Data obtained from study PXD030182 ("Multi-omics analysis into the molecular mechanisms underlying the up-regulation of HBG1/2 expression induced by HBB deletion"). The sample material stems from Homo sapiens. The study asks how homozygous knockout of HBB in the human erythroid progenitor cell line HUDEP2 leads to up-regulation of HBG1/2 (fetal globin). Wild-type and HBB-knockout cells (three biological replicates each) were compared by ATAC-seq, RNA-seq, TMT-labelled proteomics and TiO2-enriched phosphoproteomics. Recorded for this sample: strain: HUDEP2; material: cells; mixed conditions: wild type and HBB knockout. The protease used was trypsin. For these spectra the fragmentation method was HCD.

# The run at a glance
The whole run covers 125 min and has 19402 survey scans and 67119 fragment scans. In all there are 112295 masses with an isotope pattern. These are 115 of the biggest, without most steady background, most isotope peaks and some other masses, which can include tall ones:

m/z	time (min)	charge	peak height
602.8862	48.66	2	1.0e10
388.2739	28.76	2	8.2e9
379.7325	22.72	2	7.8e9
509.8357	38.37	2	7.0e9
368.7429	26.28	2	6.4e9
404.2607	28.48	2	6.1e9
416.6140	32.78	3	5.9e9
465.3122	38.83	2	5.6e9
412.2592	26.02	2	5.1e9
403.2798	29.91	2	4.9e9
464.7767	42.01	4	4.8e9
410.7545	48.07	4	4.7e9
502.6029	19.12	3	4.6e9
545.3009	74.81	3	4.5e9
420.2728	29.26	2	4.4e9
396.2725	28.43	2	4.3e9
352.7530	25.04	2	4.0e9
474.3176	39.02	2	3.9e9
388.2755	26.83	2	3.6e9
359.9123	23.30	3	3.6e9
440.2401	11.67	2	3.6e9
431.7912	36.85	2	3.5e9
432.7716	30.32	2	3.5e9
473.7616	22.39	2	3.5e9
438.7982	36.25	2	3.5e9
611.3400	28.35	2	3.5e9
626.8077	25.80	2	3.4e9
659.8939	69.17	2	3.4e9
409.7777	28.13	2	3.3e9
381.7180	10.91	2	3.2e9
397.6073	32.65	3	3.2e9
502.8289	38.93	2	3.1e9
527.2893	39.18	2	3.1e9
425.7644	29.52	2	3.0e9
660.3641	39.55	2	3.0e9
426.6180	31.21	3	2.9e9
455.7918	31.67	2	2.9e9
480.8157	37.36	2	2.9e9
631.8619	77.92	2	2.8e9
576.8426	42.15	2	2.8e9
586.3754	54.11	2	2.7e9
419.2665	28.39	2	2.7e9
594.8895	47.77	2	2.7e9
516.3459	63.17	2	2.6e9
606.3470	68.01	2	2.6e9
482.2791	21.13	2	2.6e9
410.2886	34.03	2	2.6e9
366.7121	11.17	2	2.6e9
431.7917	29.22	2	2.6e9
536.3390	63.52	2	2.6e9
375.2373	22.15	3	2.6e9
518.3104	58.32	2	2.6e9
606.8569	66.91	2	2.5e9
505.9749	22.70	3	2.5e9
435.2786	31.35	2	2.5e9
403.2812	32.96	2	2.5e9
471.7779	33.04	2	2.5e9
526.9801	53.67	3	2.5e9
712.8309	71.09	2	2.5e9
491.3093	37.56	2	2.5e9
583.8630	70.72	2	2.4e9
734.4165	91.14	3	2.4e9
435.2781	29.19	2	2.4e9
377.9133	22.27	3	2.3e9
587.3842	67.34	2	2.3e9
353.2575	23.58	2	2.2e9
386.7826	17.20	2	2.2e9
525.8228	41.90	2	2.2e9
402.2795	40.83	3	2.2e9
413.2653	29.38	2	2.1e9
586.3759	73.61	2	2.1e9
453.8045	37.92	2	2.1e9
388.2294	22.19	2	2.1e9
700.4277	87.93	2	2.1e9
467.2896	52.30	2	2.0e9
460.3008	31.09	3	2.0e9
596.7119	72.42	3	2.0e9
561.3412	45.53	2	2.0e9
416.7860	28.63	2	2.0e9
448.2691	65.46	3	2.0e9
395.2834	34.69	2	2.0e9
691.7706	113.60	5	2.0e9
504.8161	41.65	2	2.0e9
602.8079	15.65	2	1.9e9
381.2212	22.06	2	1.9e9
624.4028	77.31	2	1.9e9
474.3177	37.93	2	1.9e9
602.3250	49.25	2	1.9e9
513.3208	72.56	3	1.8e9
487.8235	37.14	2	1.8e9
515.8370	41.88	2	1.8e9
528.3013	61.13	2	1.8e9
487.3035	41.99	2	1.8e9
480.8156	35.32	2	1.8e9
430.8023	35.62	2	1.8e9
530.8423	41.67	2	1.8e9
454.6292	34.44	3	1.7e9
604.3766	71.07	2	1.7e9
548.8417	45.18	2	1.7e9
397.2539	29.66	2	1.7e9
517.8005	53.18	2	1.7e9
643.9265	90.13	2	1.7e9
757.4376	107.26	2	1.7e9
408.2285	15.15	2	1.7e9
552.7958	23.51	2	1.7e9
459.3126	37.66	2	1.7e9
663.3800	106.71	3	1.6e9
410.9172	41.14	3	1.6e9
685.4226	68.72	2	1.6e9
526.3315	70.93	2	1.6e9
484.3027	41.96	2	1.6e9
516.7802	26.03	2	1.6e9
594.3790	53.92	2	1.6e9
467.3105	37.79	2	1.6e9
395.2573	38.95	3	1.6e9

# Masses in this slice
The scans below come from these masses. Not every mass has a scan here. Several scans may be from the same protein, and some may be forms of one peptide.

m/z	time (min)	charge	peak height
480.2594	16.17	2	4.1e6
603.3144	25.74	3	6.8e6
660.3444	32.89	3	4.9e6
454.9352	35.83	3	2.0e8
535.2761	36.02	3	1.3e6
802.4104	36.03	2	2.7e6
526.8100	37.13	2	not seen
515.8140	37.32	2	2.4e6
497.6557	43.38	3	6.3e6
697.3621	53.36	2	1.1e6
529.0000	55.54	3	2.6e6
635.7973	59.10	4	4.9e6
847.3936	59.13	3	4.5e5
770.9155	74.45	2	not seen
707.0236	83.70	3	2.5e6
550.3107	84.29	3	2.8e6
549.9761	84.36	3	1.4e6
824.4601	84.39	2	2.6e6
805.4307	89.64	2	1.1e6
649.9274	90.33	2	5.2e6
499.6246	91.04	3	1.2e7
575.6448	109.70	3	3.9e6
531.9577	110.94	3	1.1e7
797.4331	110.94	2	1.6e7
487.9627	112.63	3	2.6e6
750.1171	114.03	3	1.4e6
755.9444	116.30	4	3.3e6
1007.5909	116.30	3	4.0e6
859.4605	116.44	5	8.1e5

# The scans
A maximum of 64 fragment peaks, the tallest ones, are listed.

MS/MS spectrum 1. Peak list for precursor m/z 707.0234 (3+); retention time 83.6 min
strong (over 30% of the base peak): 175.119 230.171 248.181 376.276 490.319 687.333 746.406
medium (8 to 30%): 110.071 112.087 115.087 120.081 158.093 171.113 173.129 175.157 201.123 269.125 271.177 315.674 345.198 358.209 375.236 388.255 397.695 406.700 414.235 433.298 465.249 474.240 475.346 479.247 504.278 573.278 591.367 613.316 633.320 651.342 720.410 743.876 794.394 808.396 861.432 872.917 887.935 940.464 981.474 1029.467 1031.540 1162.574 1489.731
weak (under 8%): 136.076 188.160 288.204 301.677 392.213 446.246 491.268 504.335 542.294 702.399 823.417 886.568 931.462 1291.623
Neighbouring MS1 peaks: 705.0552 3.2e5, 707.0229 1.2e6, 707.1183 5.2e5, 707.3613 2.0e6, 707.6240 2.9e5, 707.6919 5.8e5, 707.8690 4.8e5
Labelled peaks: y1 +R 175.119, y2 +L 288.204, y3 +S 375.236, y4 +E 504.278, y5 +E 633.320, y6 +L 746.406, y7 +D 861.432, y9 +GL 1031.540, y10 +M 1162.574, y11 +E 1291.623, y13 +PT 1489.731, y14++ +R 823.417, y15++ +E 887.935, b1 +(tmt)-D 345.198, b2 +E 474.240, b3++ +R 315.674, b6++ +PTE 479.247, b8++ +MG 573.278, b10++ +LD 687.333, b11++ +L 743.876, b12++ +E 808.396, b13++ +E 872.917, y1-NH3 158.093, y2-NH3 271.177, y3-NH3 358.209, b3-NH3 613.316, b6-NH3 940.464, a2 446.246, int. GL 171.113, int. SL-CO 173.129, int. SL 201.123, immonium R-NH3 112.087, whole tag 230.171
Best hit: (tmt)-DERPTEMGLDLEESLR - 0.99
Protein: Schlafen family member 13 (SLFN13, Q68D06)

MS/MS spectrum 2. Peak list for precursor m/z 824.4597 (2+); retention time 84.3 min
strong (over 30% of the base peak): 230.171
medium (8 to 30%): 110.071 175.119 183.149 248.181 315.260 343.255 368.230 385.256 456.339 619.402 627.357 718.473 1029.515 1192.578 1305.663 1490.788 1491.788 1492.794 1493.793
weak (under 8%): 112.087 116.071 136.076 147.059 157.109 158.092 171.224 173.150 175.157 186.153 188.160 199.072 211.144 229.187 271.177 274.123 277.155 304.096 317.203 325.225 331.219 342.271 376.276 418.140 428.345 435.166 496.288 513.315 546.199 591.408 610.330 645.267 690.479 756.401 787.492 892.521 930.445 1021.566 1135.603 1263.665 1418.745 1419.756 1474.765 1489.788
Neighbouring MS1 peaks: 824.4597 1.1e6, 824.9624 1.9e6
Labelled peaks: y1 +R 175.119, y3 +PL 385.256, y4 +Q 513.315, y5 +N 627.357, y6 +E 756.401, y7 +C[+71.0371] 930.445, y8 +V 1029.515, y9 +Y 1192.578, y10 +L 1305.663, b1 +[+229.1629]-I 343.255, b2 +L 456.339, b3 +Y 619.402, b4 +V 718.473, b5 +C[+71.0371] 892.521, b6 +E 1021.566, b7 +N 1135.603, b8 +Q 1263.665, y1-H2O 157.109, y1-NH3 158.092, y2-NH3 271.177, y3-NH3 368.230, y4-NH3 496.288, y5-NH3 610.330, a1 315.260, a2 428.345, a3 591.408, a4 690.479, int. PL-CO 183.149, int. PL 211.144, int. VC[+71.0371] 274.123, int. LY 277.155, int. C[+71.0371]E 304.096, int. C[+71.0371]EN 418.140, int. C[+71.0371]ENQ 546.199, immonium R-NH3 112.087, immonium Y 136.076, whole tag 230.171
Best hit: [+229.1629]-ILYVC[+71.0371]ENQPLR - 0.90
Protein: Schlafen family member 13 (SLFN13, Q68D06) (or a close relative)

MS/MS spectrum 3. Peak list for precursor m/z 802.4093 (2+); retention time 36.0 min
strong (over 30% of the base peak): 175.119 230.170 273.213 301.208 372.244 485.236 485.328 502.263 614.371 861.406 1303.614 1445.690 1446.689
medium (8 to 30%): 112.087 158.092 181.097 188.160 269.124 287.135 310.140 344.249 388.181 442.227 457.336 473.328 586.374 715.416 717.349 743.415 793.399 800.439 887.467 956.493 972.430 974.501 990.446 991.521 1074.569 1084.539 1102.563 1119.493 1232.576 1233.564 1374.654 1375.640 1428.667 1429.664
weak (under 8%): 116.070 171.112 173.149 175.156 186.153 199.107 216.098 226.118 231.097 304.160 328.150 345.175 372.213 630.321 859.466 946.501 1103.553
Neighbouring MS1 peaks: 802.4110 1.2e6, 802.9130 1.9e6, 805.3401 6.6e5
Labelled peaks: y1 +R 175.119, y2 +E 304.160, y4 +PT 502.263, y5 +Q 630.321, y6 +S 717.349, y8 +GS 861.406, y9 +E 990.446, y10 +E 1119.493, y11 +L 1232.576, y12 +A 1303.614, b1 +(tmt)-A 301.208, b2 +A 372.244, b3 +L 485.328, b4 +E 614.371, b5 +E 743.415, b6 +G 800.439, b7 +S 887.467, b8 +S 974.501, b9 +Q 1102.563, y1-NH3 158.092, y2-NH3 287.135, y3-NH3 388.181, y4-NH3 485.236, y9-H2O 972.430, b8-H2O 956.493, b9-H2O 1084.539, a1 273.213, a2 344.249, a3 457.336, a4 586.374, a5 715.416, a7 859.466, a8 946.501, a9 1074.569, prec-H2O++ 793.399, int. PT-CO 171.112, int. PT-H2O 181.097, int. PT 199.107, int. SQ 216.098, int. QP 226.118, int. TE 231.097, int. PTE-H2O 310.140, int. PTE 328.150, immonium R-NH3 112.087, whole tag 230.170
Best hit: (tmt)-AALEEGSSQPTER - 0.99
Protein: Gamma-tubulin complex component 6 (TUBGCP6, Q96RT7)

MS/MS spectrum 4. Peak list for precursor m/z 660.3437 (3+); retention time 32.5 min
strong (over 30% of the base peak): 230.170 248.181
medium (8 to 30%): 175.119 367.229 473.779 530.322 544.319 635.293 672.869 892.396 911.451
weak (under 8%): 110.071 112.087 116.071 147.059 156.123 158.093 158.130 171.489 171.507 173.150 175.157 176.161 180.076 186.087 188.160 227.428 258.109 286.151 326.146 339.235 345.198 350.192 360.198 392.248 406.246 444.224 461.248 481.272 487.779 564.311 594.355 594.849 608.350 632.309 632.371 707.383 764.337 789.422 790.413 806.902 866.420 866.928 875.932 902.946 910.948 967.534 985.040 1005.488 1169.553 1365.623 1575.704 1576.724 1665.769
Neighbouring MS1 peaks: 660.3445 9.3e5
Labelled peaks: nothing assigned
Best hit: no confident match

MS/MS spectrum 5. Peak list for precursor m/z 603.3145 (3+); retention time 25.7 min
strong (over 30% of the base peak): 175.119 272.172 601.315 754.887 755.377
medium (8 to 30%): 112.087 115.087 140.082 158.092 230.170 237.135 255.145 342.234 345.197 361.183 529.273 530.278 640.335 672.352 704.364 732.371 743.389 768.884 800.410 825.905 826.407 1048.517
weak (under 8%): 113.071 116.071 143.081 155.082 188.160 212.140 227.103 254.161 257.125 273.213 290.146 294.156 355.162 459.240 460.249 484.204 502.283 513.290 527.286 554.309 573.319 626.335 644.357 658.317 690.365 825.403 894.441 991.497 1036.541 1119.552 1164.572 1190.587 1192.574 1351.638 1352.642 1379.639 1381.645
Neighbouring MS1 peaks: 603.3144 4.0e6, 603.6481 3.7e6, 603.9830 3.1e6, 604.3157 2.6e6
Labelled peaks: y1 +R 175.119, y2 +P 272.172, y4 +QE 529.273, y5 +E 658.317, y15++ 732.371, b1 +(tmt)-D 345.197, b3 +GG 459.240, b4 +A 530.278, b5 +A 601.315, b6 +A 672.352, b7 +A 743.389, b8 +G 800.410, b10++ +PR 527.286, b12++ +PE 640.335, b13++ +Q 704.364, b14++ +E 768.884, y1-NH3 158.092, y2-H2O 254.161, y2-NH3 255.145, y7-NH3 894.441, y8-NH3 991.497, y9-NH3 1048.517, y10-NH3 1119.552, y11-NH3 1190.587, b10-NH3 1036.541, a4 502.283, a5 573.319, a6 644.357, int. AA-CO 115.087, int. AA 143.081, int. GP 155.082, int. PE 227.103, int. GGAA 257.125, int. PEQ 355.162, int. PEQE 484.204, immonium R-NH3 112.087, whole tag 230.170
Best hit: (tmt)-DGGAAAAGPRPEQEPR - 0.99
Protein: E3 ubiquitin-protein ligase RNF169 (RNF169, Q8NCN4)

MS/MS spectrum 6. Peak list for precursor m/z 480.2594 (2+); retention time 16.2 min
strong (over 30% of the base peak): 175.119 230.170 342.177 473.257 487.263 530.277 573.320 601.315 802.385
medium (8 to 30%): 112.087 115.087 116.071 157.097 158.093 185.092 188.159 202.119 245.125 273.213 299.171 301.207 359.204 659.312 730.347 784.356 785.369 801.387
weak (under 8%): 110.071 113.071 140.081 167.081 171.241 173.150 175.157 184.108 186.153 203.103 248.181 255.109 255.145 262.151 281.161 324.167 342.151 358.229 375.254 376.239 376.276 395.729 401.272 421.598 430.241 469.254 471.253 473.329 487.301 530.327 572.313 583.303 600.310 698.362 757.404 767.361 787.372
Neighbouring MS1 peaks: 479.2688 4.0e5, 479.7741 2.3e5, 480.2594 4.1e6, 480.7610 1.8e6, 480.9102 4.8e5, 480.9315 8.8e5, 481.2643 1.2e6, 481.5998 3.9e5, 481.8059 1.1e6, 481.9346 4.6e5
Labelled peaks: y1 +R 175.119, y2 +S 262.151, y3 +P 359.204, y4 +A 430.241, y5 +G 487.263, y7 +GD 659.312, b1 +(tmt)-A 301.207, b2 +G 358.229, b3 +D 473.257, b4 +G 530.277, b5 +A 601.315, b6 +P 698.362, y1-NH3 158.093, y2-NH3 245.125, y3-NH3 342.177, y5-H2O 469.254, b5-H2O 583.303, a1 273.213, a5 573.320, prec-H2O++ 471.253, int. PS-CO 157.097, int. PS-H2O 167.081, int. PS 185.092, immonium R-NH3 112.087, whole tag 230.170
Best hit: (tmt)-AGDGAPSR - 0.99
Protein: Isoform 2 of Negative elongation factor B (NELFB, Q8WX92-2)

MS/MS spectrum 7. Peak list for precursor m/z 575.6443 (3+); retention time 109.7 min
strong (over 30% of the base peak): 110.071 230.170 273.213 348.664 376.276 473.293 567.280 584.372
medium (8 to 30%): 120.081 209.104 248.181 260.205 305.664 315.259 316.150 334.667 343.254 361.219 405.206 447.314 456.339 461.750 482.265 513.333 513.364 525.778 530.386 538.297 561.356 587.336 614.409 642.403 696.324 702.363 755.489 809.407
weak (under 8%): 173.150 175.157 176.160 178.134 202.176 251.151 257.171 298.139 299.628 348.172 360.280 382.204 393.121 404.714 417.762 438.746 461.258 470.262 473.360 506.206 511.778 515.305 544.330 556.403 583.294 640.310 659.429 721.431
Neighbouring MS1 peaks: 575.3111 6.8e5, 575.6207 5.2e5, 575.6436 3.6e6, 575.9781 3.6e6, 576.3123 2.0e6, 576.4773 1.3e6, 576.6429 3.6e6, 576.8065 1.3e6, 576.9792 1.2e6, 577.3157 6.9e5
Labelled peaks: nothing assigned
Best hit: no reliable match

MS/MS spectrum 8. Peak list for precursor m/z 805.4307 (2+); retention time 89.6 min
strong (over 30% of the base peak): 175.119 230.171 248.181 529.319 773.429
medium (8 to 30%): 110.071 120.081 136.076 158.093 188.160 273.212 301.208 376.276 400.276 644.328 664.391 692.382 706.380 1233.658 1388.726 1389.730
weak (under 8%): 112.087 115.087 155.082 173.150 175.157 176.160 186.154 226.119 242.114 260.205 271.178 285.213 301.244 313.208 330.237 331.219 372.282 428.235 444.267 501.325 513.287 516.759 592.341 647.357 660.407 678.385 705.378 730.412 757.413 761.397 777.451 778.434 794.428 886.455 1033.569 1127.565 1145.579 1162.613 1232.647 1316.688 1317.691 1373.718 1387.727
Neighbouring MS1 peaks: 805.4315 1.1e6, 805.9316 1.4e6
Labelled peaks: y1 +R 175.119, y6 660.407, y9 +MLE 1033.569, y10 +E 1162.613, y11 +A 1233.658, y1-NH3 158.093, y2-NH3 271.178, y10-NH3 1145.579, b3-CH4SO 513.287, b4-CH4SO 644.328, b5-CH4SO 757.413, b6-CH4SO 886.455, prec-CH4SO++ 773.429, immonium R-NH3 112.087, whole tag 230.171
Best hit: (tmt)-M(ox)AEMLETASILR - 0.85; something unlisted - 0.15
Protein: DNA mismatch repair protein Msh2 (MSH2, P43246)

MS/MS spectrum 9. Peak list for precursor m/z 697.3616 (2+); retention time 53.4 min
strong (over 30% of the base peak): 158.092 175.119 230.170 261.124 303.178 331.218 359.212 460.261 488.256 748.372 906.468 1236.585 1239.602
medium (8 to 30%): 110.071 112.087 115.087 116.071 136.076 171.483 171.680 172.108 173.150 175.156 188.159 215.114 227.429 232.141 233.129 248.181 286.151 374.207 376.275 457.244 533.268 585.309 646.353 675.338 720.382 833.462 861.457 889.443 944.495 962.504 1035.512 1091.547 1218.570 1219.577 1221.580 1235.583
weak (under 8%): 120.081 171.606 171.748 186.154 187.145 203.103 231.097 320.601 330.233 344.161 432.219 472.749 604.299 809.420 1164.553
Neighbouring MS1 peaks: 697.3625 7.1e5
Labelled peaks: y1 +R 175.119, y2 +G 232.141, y3 +A 303.178, y4 +E 432.219, y5 +T 533.268, y6 +L 646.353, y7 +Y 809.420, y8 +P 906.468, y9 +E 1035.512, b1 +(tmt)-E 359.212, b2 +E 488.256, b3 +P 585.309, b4 +Y 748.372, b5 +L 861.457, b6 +T 962.504, b7 +E 1091.547, y1-NH3 158.092, y2-NH3 215.114, y3-NH3 286.151, y8-NH3 889.443, b6-H2O 944.495, a1 331.218, a2 460.261, a4 720.382, a5 833.462, int. TE-CO 203.103, int. TE 231.097, int. PY-CO 233.129, int. PY 261.124, int. PYL 374.207, int. PYLTE 604.299, int. PYLTEA 675.338, immonium R-NH3 112.087, immonium Y 136.076, whole tag 230.170
Best hit: (tmt)-EEPYLTEAGR - 0.99
Protein: Gamma-tubulin complex component 6 (TUBGCP6, Q96RT7)

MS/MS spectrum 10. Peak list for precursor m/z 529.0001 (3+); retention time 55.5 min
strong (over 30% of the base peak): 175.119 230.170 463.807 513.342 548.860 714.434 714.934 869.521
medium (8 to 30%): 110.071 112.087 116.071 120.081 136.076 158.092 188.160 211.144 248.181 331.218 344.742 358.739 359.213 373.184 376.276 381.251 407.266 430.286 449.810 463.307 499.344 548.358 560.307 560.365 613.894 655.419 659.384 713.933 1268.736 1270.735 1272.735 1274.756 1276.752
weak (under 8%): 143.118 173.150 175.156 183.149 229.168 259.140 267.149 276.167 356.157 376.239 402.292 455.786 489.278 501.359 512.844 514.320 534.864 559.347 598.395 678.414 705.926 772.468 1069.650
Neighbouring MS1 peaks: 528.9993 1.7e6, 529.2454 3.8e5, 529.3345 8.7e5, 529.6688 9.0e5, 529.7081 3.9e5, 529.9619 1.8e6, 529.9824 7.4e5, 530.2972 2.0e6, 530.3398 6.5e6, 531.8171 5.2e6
Labelled peaks: y1 +R 175.119, y2 +T 276.167, y4 +VN 489.278, y6 +VA 659.384, y7 +L 772.468, y8 +P 869.521, y9++ +K(tmt) 613.894, b1 +(tmt)-E 359.213, b2++ +K(tmt) 358.739, b3++ +P 407.266, b4++ +L 463.807, b5++ +V 513.342, b6++ +A 548.860, b7++ +V 598.395, b8++ +N 655.419, y1-NH3 158.092, y2-NH3 259.140, y3-NH3 373.184, a1 331.218, int. PL-CO 183.149, int. PL 211.144, int. PLVA 381.251, immonium R-NH3 112.087, whole tag 230.170
Best hit: (tmt)-EK(tmt)PLVAVNTR - 0.99
Protein: E3 ubiquitin-protein ligase RNF169 (RNF169, Q8NCN4)

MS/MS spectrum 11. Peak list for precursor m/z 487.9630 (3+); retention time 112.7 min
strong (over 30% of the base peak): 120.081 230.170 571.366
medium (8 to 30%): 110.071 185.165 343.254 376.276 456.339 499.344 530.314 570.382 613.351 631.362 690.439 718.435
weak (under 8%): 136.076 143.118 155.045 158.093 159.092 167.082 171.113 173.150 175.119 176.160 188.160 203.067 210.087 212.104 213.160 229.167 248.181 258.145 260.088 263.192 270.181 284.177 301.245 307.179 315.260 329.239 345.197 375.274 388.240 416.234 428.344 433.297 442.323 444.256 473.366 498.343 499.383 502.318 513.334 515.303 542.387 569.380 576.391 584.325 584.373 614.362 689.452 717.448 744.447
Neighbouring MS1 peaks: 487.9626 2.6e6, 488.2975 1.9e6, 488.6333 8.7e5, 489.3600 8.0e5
Labelled peaks: y1 +K(tmt) 376.276, y2 +G 433.297, y3 +S(-h2o) 502.318, y4 +E 631.362, y5 +L 744.447, b1 +(tmt)-L 343.254, b2 +I 456.339, b3 +D 571.366, b4 +F 718.435, y4-H2O 613.351, y4-H2O++ 307.179, a1 315.260, a2 428.344, a4 690.439, immonium F 120.081, whole tag 230.170
Best hit: (tmt)-LIDFLES(-h2o)GK(tmt) - 0.85; (tmt)-LIDFLE(-h2o)SGK(tmt) - 0.05
Protein: Probable ATP-dependent RNA helicase DDX17 (DDX17, Q92841)

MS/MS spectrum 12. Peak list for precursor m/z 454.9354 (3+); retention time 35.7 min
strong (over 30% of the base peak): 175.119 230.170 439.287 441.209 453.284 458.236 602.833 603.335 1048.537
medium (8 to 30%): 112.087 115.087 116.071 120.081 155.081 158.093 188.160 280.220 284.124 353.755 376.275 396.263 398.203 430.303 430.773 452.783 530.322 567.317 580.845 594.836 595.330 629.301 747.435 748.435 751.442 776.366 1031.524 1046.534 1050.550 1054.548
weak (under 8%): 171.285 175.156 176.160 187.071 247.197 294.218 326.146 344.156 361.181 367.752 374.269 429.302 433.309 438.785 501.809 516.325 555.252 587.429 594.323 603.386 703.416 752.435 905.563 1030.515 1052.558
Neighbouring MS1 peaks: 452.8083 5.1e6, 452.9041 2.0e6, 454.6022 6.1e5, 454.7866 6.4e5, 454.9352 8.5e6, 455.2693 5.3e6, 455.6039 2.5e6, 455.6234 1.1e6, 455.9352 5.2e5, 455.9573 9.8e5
Labelled peaks: y1 +R 175.119, y3 +GE 361.181, y4 +P 458.236, y6 +GN 629.301, y7 +F 776.366, b1 +(tmt)-K(tmt) 587.429, b1++ 294.218, b2++ +F 367.752, b3++ +G 396.263, b4 +N 905.563, b4++ 453.284, b5++ +P 501.809, b6++ +G 530.322, y1-NH3 158.093, y3-NH3 344.156, y4-NH3 441.209, y5-NH3 555.252, int. PGE 284.124, int. GNPG 326.146, immonium R-NH3 112.087, immonium F 120.081, whole tag 230.170
Best hit: (tmt)-K(tmt)FGNPGER - 0.99
Protein: Probable ATP-dependent RNA helicase DDX17 (DDX17, Q92841)

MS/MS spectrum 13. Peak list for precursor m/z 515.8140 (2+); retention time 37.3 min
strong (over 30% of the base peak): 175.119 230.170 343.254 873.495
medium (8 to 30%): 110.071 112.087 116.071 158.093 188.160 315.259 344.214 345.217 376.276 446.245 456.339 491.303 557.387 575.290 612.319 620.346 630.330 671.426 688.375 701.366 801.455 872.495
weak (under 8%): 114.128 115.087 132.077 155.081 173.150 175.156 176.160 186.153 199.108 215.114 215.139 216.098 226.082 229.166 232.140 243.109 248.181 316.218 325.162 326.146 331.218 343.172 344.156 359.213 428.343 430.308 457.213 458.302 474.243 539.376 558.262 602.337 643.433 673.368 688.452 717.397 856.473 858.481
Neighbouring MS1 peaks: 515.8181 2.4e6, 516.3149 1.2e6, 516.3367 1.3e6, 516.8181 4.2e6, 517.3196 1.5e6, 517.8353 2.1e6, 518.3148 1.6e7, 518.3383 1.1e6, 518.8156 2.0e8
Labelled peaks: y1 +R 175.119, y2 +G 232.140, y4 +NQ 474.243, y5 +T 575.290, y6 +I 688.375, b1 +(tmt)-L 343.254, b2 +I 456.339, b3 +T 557.387, b4 +N 671.426, y1-NH3 158.093, y2-NH3 215.114, y3-NH3 343.172, y4-NH3 457.213, y5-NH3 558.262, b3-H2O 539.376, a1 315.259, a2 428.343, a4 643.433, int. TNQ-H2O 326.146, int. TNQ 344.156, immonium R-NH3 112.087, whole tag 230.170
Best hit: (tmt)-LITNQGR - 0.99
Protein: Bridge-like lipid transfer protein family member 3A (BLTP3A, Q6BDS2)

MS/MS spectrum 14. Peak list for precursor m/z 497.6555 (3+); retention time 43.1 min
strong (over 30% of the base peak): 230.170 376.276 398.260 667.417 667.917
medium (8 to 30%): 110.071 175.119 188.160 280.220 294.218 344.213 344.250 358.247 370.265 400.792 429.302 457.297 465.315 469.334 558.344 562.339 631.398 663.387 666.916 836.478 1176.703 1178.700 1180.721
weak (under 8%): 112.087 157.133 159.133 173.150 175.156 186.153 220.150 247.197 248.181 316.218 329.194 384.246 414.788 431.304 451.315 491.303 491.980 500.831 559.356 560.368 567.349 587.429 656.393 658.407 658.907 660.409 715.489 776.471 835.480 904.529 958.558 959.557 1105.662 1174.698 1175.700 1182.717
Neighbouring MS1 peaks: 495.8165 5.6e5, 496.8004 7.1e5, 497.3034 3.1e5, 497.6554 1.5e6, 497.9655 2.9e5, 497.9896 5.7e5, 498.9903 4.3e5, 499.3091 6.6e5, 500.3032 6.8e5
Labelled peaks: y1 +K(tmt) 376.276, y4 +SEA 663.387, y5 +L 776.471, y6 +Q 904.529, b1 +(tmt)-K(tmt) 587.429, b1++ 294.218, b2 +Q 715.489, b2++ 358.247, b3++ +L 414.788, b6++ +SEA 558.344, y2-H2O 429.302, prec-NH3+++ 491.980, whole tag 230.170
Best hit: (tmt)-K(tmt)QLSEAK(tmt) - 0.85; something unlisted - 0.15
Protein: Cilia- and flagella-associated protein 36 (CFAP36, Q96G28)

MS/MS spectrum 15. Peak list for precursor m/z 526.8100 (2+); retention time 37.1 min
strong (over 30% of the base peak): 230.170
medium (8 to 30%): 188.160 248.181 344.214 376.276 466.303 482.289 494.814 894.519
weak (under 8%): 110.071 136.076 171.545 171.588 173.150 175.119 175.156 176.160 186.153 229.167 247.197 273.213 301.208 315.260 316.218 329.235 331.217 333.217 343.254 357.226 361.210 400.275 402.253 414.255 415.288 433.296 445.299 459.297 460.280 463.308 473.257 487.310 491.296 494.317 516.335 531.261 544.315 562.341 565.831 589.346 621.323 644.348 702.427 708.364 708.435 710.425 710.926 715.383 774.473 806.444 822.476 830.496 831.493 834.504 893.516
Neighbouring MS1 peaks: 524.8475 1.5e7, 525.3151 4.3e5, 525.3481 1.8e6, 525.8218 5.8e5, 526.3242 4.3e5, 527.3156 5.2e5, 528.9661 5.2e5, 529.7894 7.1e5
Labelled peaks: nothing assigned
Best hit: not identified

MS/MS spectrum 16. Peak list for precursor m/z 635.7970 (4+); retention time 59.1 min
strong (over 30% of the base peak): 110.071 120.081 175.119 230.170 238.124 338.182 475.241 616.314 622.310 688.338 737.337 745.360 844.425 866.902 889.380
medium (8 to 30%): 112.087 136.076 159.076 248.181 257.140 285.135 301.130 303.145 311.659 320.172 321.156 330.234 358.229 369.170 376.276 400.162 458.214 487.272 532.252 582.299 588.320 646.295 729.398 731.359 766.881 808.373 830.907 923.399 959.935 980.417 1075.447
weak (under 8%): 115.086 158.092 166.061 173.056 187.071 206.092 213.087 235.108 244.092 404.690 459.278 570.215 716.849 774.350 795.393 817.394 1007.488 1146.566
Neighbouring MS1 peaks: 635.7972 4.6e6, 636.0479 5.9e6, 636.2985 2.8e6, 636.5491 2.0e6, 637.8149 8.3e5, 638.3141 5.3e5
Labelled peaks: y1 +R 175.119, y2 +Y 338.182, y3 +H 475.241, y3++ 238.124, y4 +F 622.310, y4++ 311.659, y5 +D 737.337, y5++ 369.170, y6 +A 808.373, y6++ 404.690, y7 +D 923.399, y8 +G 980.417, b1 +(tmt)-Q 358.229, b2 +E 487.272, b3 +E 616.314, b4 +I 729.398, b5 +D 844.425, b6 +Y 1007.488, b7++ +R 582.299, b9++ +PD 688.338, b10++ +G 716.849, b11++ +G 745.360, b14++ +AGD 866.902, b16++ +AD 959.935, y1-NH3 158.092, y2-H2O 320.172, y2-NH3 321.156, y3-NH3 458.214, y4-NH3++ 303.145, b7-NH3 1146.566, a1 330.234, a2 459.278, a3 588.320, int. DA-CO 159.076, int. DG 173.056, int. DA 187.071, int. PD 213.087, int. AGD 244.092, int. FH-CO 257.140, int. FH 285.135, int. HY 301.130, int. DFH 400.162, int. DYRP 532.252, immonium H 110.071, immonium R-NH3 112.087, immonium F 120.081, immonium Y 136.076, whole tag 230.170
Best hit: (tmt)-QEEIDYRPDGGAGDADFHYR - 0.99
Protein: Chloride channel CLIC-like protein 1 (CLCC1, Q96S66)

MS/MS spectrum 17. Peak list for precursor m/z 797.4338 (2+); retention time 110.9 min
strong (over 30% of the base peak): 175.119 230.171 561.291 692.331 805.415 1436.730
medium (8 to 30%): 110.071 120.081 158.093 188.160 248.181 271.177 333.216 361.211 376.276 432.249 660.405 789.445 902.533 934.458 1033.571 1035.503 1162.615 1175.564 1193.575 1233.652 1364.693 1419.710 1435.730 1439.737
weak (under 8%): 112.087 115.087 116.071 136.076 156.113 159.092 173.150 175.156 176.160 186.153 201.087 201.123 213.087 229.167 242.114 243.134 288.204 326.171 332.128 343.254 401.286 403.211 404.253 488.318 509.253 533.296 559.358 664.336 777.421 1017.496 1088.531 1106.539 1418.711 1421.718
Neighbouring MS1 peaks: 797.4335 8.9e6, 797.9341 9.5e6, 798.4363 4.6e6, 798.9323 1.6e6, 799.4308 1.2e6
Relative to scan 8, this peptide measures about 15.99 Da lighter. The peaks in common include that scan's y1, y6, y9, y10 and y11.
Labelled peaks: y1 +R 175.119, y2 +L 288.204, y3 +I 401.286, y4 +S 488.318, y5 +A 559.358, y6 +T 660.405, y7 +E 789.445, y8 +L 902.533, y9 +M 1033.571, y10 +E 1162.615, y11 +A 1233.652, b1 +(tmt)-M 361.211, b2 +A 432.249, b3 +E 561.291, b4 +M 692.331, b5 +L 805.415, b6 +E 934.458, b7 +T 1035.503, b8 +A 1106.539, b9 +S 1193.575, y1-NH3 158.093, y2-NH3 271.177, b7-H2O 1017.496, b8-H2O 1088.531, b9-H2O 1175.564, a1 333.216, a2 404.253, a3 533.296, a4 664.336, a5 777.421, int. AE 201.087, int. SI 201.123, int. LE 243.134, int. AEM 332.128, immonium R-NH3 112.087, whole tag 230.171
Best hit: (tmt)-MAEMLETASILR - 0.99
Protein: DNA mismatch repair protein Msh2 (MSH2, P43246)

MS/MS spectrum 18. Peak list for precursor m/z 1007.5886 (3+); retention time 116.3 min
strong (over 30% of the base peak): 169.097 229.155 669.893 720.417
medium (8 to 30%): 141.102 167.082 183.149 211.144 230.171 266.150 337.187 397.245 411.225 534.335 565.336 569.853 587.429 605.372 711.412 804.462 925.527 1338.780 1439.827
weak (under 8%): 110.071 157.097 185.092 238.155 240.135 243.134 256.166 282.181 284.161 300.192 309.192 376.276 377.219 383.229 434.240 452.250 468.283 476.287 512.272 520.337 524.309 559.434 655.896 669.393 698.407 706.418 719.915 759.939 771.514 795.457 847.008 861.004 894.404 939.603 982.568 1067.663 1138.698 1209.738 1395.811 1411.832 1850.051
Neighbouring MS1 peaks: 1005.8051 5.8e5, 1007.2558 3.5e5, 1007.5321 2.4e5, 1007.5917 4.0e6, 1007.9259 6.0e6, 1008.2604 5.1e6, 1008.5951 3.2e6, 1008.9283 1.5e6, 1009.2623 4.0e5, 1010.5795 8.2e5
Labelled peaks: y2 +PL 229.155, y3 +A 300.192, y4 +P 397.245, y5 +A 468.283, y6 +P 565.336, b1 +(tmt)-K(tmt) 587.429, b3 +PS 771.514, b5 +PA 939.603, b6 +Q 1067.663, b6++ 534.335, b7 +A 1138.698, b7++ 569.853, b8 +A 1209.738, b8++ 605.372, b9 +E 1338.780, b9++ 669.893, b10 +T 1439.827, b10++ 720.417, b12++ +PA 804.462, b13++ +L 861.004, b14 +E 1850.051, b14++ 925.527, y2-H2O 211.144, y3-H2O 282.181, b10-H2O++ 711.412, b11-H2O++ 759.939, b12-H2O++ 795.457, a1 559.434, a10 1411.832, int. PA-CO 141.102, int. PS-CO 157.097, int. PS-H2O 167.082, int. PA 169.097, int. PS 185.092, int. APA 240.135, int. LE 243.134, int. PAP 266.150, int. PSV 284.161, int. PAPA 337.187, int. TPAL 383.229, int. PALE 411.225, int. PAPAP 434.240, int. PSVPA 452.250, int. PALEL 524.309, whole tag 230.171
Best hit: (tmt)-K(tmt)PSPAQAAETPALELPLPSVPAPAPL - 0.99
Protein: Isoform 2 of Negative elongation factor B (NELFB, Q8WX92-2) (or a close relative)

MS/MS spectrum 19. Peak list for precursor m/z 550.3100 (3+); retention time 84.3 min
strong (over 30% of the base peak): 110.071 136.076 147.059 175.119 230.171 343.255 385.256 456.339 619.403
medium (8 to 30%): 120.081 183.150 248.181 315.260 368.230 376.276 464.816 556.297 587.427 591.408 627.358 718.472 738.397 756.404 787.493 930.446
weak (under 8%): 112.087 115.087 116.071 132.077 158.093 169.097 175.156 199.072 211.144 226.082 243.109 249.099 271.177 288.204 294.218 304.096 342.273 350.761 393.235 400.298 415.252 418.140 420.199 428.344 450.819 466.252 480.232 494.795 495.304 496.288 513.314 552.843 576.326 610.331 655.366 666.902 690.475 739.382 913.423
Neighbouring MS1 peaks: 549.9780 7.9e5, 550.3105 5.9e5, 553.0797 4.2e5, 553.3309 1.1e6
Labelled peaks: y1 +R 175.119, y2 +L 288.204, y3 +P 385.256, y4 +Q 513.314, y5 +N 627.358, y6 +E 756.404, y7 +C[+71.0371] 930.446, b1 +[+229.1629]-I 343.255, b2 +L 456.339, b3 +Y 619.403, b4 +V 718.472, y1-NH3 158.093, y2-NH3 271.177, y3-NH3 368.230, y4-H2O 495.304, y4-NH3 496.288, y5-NH3 610.331, y6-H2O 738.397, y7-NH3 913.423, a1 315.260, a2 428.344, a3 591.408, a4 690.475, int. PL-CO 183.150, int. PL 211.144, int. NQ 243.109, int. C[+71.0371]E 304.096, int. C[+71.0371]EN 418.140, immonium R-NH3 112.087, immonium Y 136.076, whole tag 230.171
Best hit: [+229.1629]-ILYVC[+71.0371]ENQPLR at M+1 - 0.90
Protein: Schlafen family member 13 (SLFN13, Q68D06) (or a close relative)

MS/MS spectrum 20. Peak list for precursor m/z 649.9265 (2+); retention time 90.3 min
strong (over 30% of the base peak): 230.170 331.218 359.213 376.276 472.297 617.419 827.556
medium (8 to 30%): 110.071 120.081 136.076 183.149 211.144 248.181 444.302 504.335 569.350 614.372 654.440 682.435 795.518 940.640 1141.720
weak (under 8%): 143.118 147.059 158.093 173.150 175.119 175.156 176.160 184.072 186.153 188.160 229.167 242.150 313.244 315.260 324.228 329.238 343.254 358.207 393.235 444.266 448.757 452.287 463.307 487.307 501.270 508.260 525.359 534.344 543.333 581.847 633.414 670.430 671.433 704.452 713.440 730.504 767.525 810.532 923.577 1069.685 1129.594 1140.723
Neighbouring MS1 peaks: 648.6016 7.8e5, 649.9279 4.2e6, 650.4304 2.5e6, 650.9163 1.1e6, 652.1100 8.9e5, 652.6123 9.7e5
Labelled peaks: y1 +K(tmt) 376.276, y2 +Q 504.335, y3 +L 617.419, y4 +I 730.504, y5 +P 827.556, y6 +L 940.640, b1 +(tmt)-E 359.213, b2 +L 472.297, b3 +P 569.350, b4 +I 682.435, b5 +L 795.518, b6 +Q 923.577, y2-NH3 487.307, y5-NH3 810.532, a1 331.218, a2 444.302, a4 654.440, a5 767.525, int. LP-CO 183.149, int. LP 211.144, int. LQ 242.150, int. LPI 324.228, int. PILQ 452.287, whole tag 230.170
Best hit: (tmt)-ELPILQK(tmt) - 0.99
Protein: Bridge-like lipid transfer protein family member 3A (BLTP3A, Q6BDS2)

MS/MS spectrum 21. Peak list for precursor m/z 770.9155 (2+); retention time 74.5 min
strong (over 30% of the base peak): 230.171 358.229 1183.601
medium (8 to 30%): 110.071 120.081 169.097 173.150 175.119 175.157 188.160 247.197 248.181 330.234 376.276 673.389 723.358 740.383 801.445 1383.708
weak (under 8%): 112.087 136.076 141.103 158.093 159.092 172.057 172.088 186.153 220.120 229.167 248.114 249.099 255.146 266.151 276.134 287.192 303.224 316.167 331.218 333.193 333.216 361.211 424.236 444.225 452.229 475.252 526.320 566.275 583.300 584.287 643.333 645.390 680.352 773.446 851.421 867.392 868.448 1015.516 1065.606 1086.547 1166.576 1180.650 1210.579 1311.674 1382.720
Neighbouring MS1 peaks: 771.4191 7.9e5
Labelled peaks: y1 +R 175.119, y5 643.333, y6 +P 740.383, y7 +Q 868.448, y8 +F 1015.516, y9 +A 1086.547, y10 +P 1183.601, b1 +(tmt)-Q 358.229, b3 +PA 526.320, b4 +F 673.389, b5 +Q 801.445, y1-NH3 158.093, y6-NH3 723.358, y7-NH3 851.421, y10-NH3 1166.576, a1 330.234, a4 645.390, int. PPA 266.151, int. PAF 316.167, int. PAFQ 444.225, int. PPAW 452.229, int. PPAWN 566.275, immonium R-NH3 112.087, immonium F 120.081, immonium W 159.092, whole tag 230.171
Best hit: (tmt)-QPAFQPPAWNR - 0.99
Protein: Bridge-like lipid transfer protein family member 3A (BLTP3A, Q6BDS2)

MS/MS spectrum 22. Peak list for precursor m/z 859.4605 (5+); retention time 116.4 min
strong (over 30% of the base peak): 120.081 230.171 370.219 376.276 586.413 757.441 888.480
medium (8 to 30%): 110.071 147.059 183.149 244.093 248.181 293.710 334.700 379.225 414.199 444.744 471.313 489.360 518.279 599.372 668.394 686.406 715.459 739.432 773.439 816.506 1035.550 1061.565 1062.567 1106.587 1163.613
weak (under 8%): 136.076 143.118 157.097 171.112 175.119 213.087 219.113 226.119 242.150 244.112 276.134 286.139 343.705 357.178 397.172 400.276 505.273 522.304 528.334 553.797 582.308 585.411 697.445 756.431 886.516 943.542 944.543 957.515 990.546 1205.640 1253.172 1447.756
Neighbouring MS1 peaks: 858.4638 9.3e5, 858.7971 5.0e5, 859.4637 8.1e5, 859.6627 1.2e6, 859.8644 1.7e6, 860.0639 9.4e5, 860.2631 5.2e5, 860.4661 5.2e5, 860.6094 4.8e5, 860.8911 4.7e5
Labelled peaks: y1 +K[+229.1629] 376.276, y2 +L 489.360, y3 +P 586.413, y3++ 293.710, y4 +E 715.459, y5 +T 816.506, y6 +C[+71.0371] 990.546, y8 +TN 1205.640, y18++ 1253.172, b2 +[+229.1629]-AV 400.276, b3 +A 471.313, b4 +G 528.334, b5 +A 599.372, b6 +S 686.406, b7 +A 757.441, b8 +M 888.480, b9 +F 1035.550, b10 +A 1106.587, b11 +G 1163.613, y4-H2O 697.445, y12-H2O++ 944.543, b6-H2O 668.394, b7-H2O 739.432, int. VA-CO 143.118, int. GV 157.097, int. VA 171.112, int. FA 219.113, int. LQ 242.150, int. QD 244.093, int. FAG 276.134, int. DLG 286.139, int. LQD 357.178, int. GLQD 414.199, immonium F 120.081, whole tag 230.171
Best hit: [+229.1629]-AVAGASAMFAGLQDLGVANGEDLK[+229.1629]ETLTNC[+71.0371]TEPLK[+229.1629] - 0.90
Protein: Isoform 2 of Negative elongation factor B (NELFB, Q8WX92-2)

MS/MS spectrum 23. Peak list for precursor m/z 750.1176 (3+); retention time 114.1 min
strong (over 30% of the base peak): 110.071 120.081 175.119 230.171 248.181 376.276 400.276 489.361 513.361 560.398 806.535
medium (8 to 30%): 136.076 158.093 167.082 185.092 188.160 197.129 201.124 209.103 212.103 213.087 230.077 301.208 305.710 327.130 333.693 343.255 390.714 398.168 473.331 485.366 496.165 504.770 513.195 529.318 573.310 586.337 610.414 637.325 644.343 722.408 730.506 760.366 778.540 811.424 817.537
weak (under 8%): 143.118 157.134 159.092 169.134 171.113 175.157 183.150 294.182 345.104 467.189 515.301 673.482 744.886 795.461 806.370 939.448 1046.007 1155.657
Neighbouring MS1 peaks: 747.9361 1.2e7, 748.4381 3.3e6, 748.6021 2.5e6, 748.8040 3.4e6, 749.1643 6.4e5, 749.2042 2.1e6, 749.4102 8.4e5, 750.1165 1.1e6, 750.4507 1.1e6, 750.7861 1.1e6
Labelled peaks: y1 +K(tmt) 376.276, y2 +I 489.361, y3 +A 560.398, y4 +L 673.482, y5 +G 730.506, y6 +S 817.537, b1 +(tmt)-L 343.255, b2 +G 400.276, b3 +L 513.361, b4 +P 610.414, b6 +PV 806.535, a3 485.366, a6 778.540, int. PPV 294.182, int. PDN 327.130, int. PDNA 398.168, int. PDNAD 513.195, whole tag 230.171
Best hit: (tmt)-LGLPPVPDNADLSGLAIK(tmt) - 0.99
Protein: Gamma-tubulin complex component 6 (TUBGCP6, Q96RT7)

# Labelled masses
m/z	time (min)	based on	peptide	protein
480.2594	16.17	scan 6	(tmt)-AGDGAPSR	NELFB
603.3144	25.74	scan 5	(tmt)-DGGAAAAGPRPEQEPR	RNF169
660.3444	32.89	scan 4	unlabelled	-
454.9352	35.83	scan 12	(tmt)-K(tmt)FGNPGER	DDX17
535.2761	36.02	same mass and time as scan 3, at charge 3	(tmt)-AALEEGSSQPTER	TUBGCP6
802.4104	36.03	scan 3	(tmt)-AALEEGSSQPTER	TUBGCP6
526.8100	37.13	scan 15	unlabelled	-
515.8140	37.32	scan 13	(tmt)-LITNQGR	BLTP3A
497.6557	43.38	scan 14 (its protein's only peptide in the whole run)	(tmt)-K(tmt)QLSEAK(tmt)	CFAP36 (rests on one peptide)
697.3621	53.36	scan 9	(tmt)-EEPYLTEAGR	TUBGCP6
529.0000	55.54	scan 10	(tmt)-EK(tmt)PLVAVNTR	RNF169
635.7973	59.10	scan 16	(tmt)-QEEIDYRPDGGAGDADFHYR	CLCC1
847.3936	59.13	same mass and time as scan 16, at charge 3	(tmt)-QEEIDYRPDGGAGDADFHYR	CLCC1
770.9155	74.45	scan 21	(tmt)-QPAFQPPAWNR	BLTP3A
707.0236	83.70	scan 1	(tmt)-DERPTEMGLDLEESLR	SLFN13
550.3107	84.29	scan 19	[+229.1629]-ILYVC[+71.0371]ENQPLR at M+1	SLFN13 (or a close relative)
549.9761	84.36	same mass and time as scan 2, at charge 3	[+229.1629]-ILYVC[+71.0371]ENQPLR	SLFN13 (or a close relative)
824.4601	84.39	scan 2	[+229.1629]-ILYVC[+71.0371]ENQPLR	SLFN13 (or a close relative)
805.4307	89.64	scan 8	(tmt)-M(ox)AEMLETASILR	MSH2
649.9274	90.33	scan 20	(tmt)-ELPILQK(tmt)	BLTP3A
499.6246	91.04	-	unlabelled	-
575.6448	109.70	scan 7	unlabelled	-
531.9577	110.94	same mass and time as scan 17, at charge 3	(tmt)-MAEMLETASILR	MSH2
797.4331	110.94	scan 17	(tmt)-MAEMLETASILR	MSH2
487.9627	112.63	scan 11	(tmt)-LIDFLES(-h2o)GK(tmt) (site uncertain)	DDX17
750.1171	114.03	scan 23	(tmt)-LGLPPVPDNADLSGLAIK(tmt)	TUBGCP6
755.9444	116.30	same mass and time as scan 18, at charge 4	(tmt)-K(tmt)PSPAQAAETPALELPLPSVPAPAPL	NELFB (or a close relative)
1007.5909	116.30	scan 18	(tmt)-K(tmt)PSPAQAAETPALELPLPSVPAPAPL	NELFB (or a close relative)
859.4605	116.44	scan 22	[+229.1629]-AVAGASAMFAGLQDLGVANGEDLK[+229.1629]ETLTNC[+71.0371]TEPLK[+229.1629]	NELFB

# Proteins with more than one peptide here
- Scans 1, 2 and 19: 2 peptides of Schlafen family member 13 (SLFN13, Q68D06). These scans cover residues 69-84 and 627-637 of its 897 residues. 1 of the peptides could also come from a close relative.
- Scans 3, 9 and 23: 3 peptides of Gamma-tubulin complex component 6 (TUBGCP6, Q96RT7). These scans cover residues 230-247, 308-317 and 1012-1024 of its 1819 residues.
- Scans 5 and 10: 2 peptides of E3 ubiquitin-protein ligase RNF169 (RNF169, Q8NCN4). These scans cover residues 146-161 and 474-483 of its 708 residues.
- Scans 6, 18 and 22: 3 peptides of Isoform 2 of Negative elongation factor B (NELFB, Q8WX92-2). These scans cover residues 34-76 and 603-628 of its 628 residues. 1 of the peptides could also come from a close relative.
- Scans 11 and 12: 2 peptides of Probable ATP-dependent RNA helicase DDX17 (DDX17, Q92841). These scans cover residues 109-116 and 305-313 of its 729 residues.
- Scans 13, 20 and 21: 3 peptides of Bridge-like lipid transfer protein family member 3A (BLTP3A, Q6BDS2). These scans cover residues 209-215, 450-460 and 1402-1408 of its 1440 residues.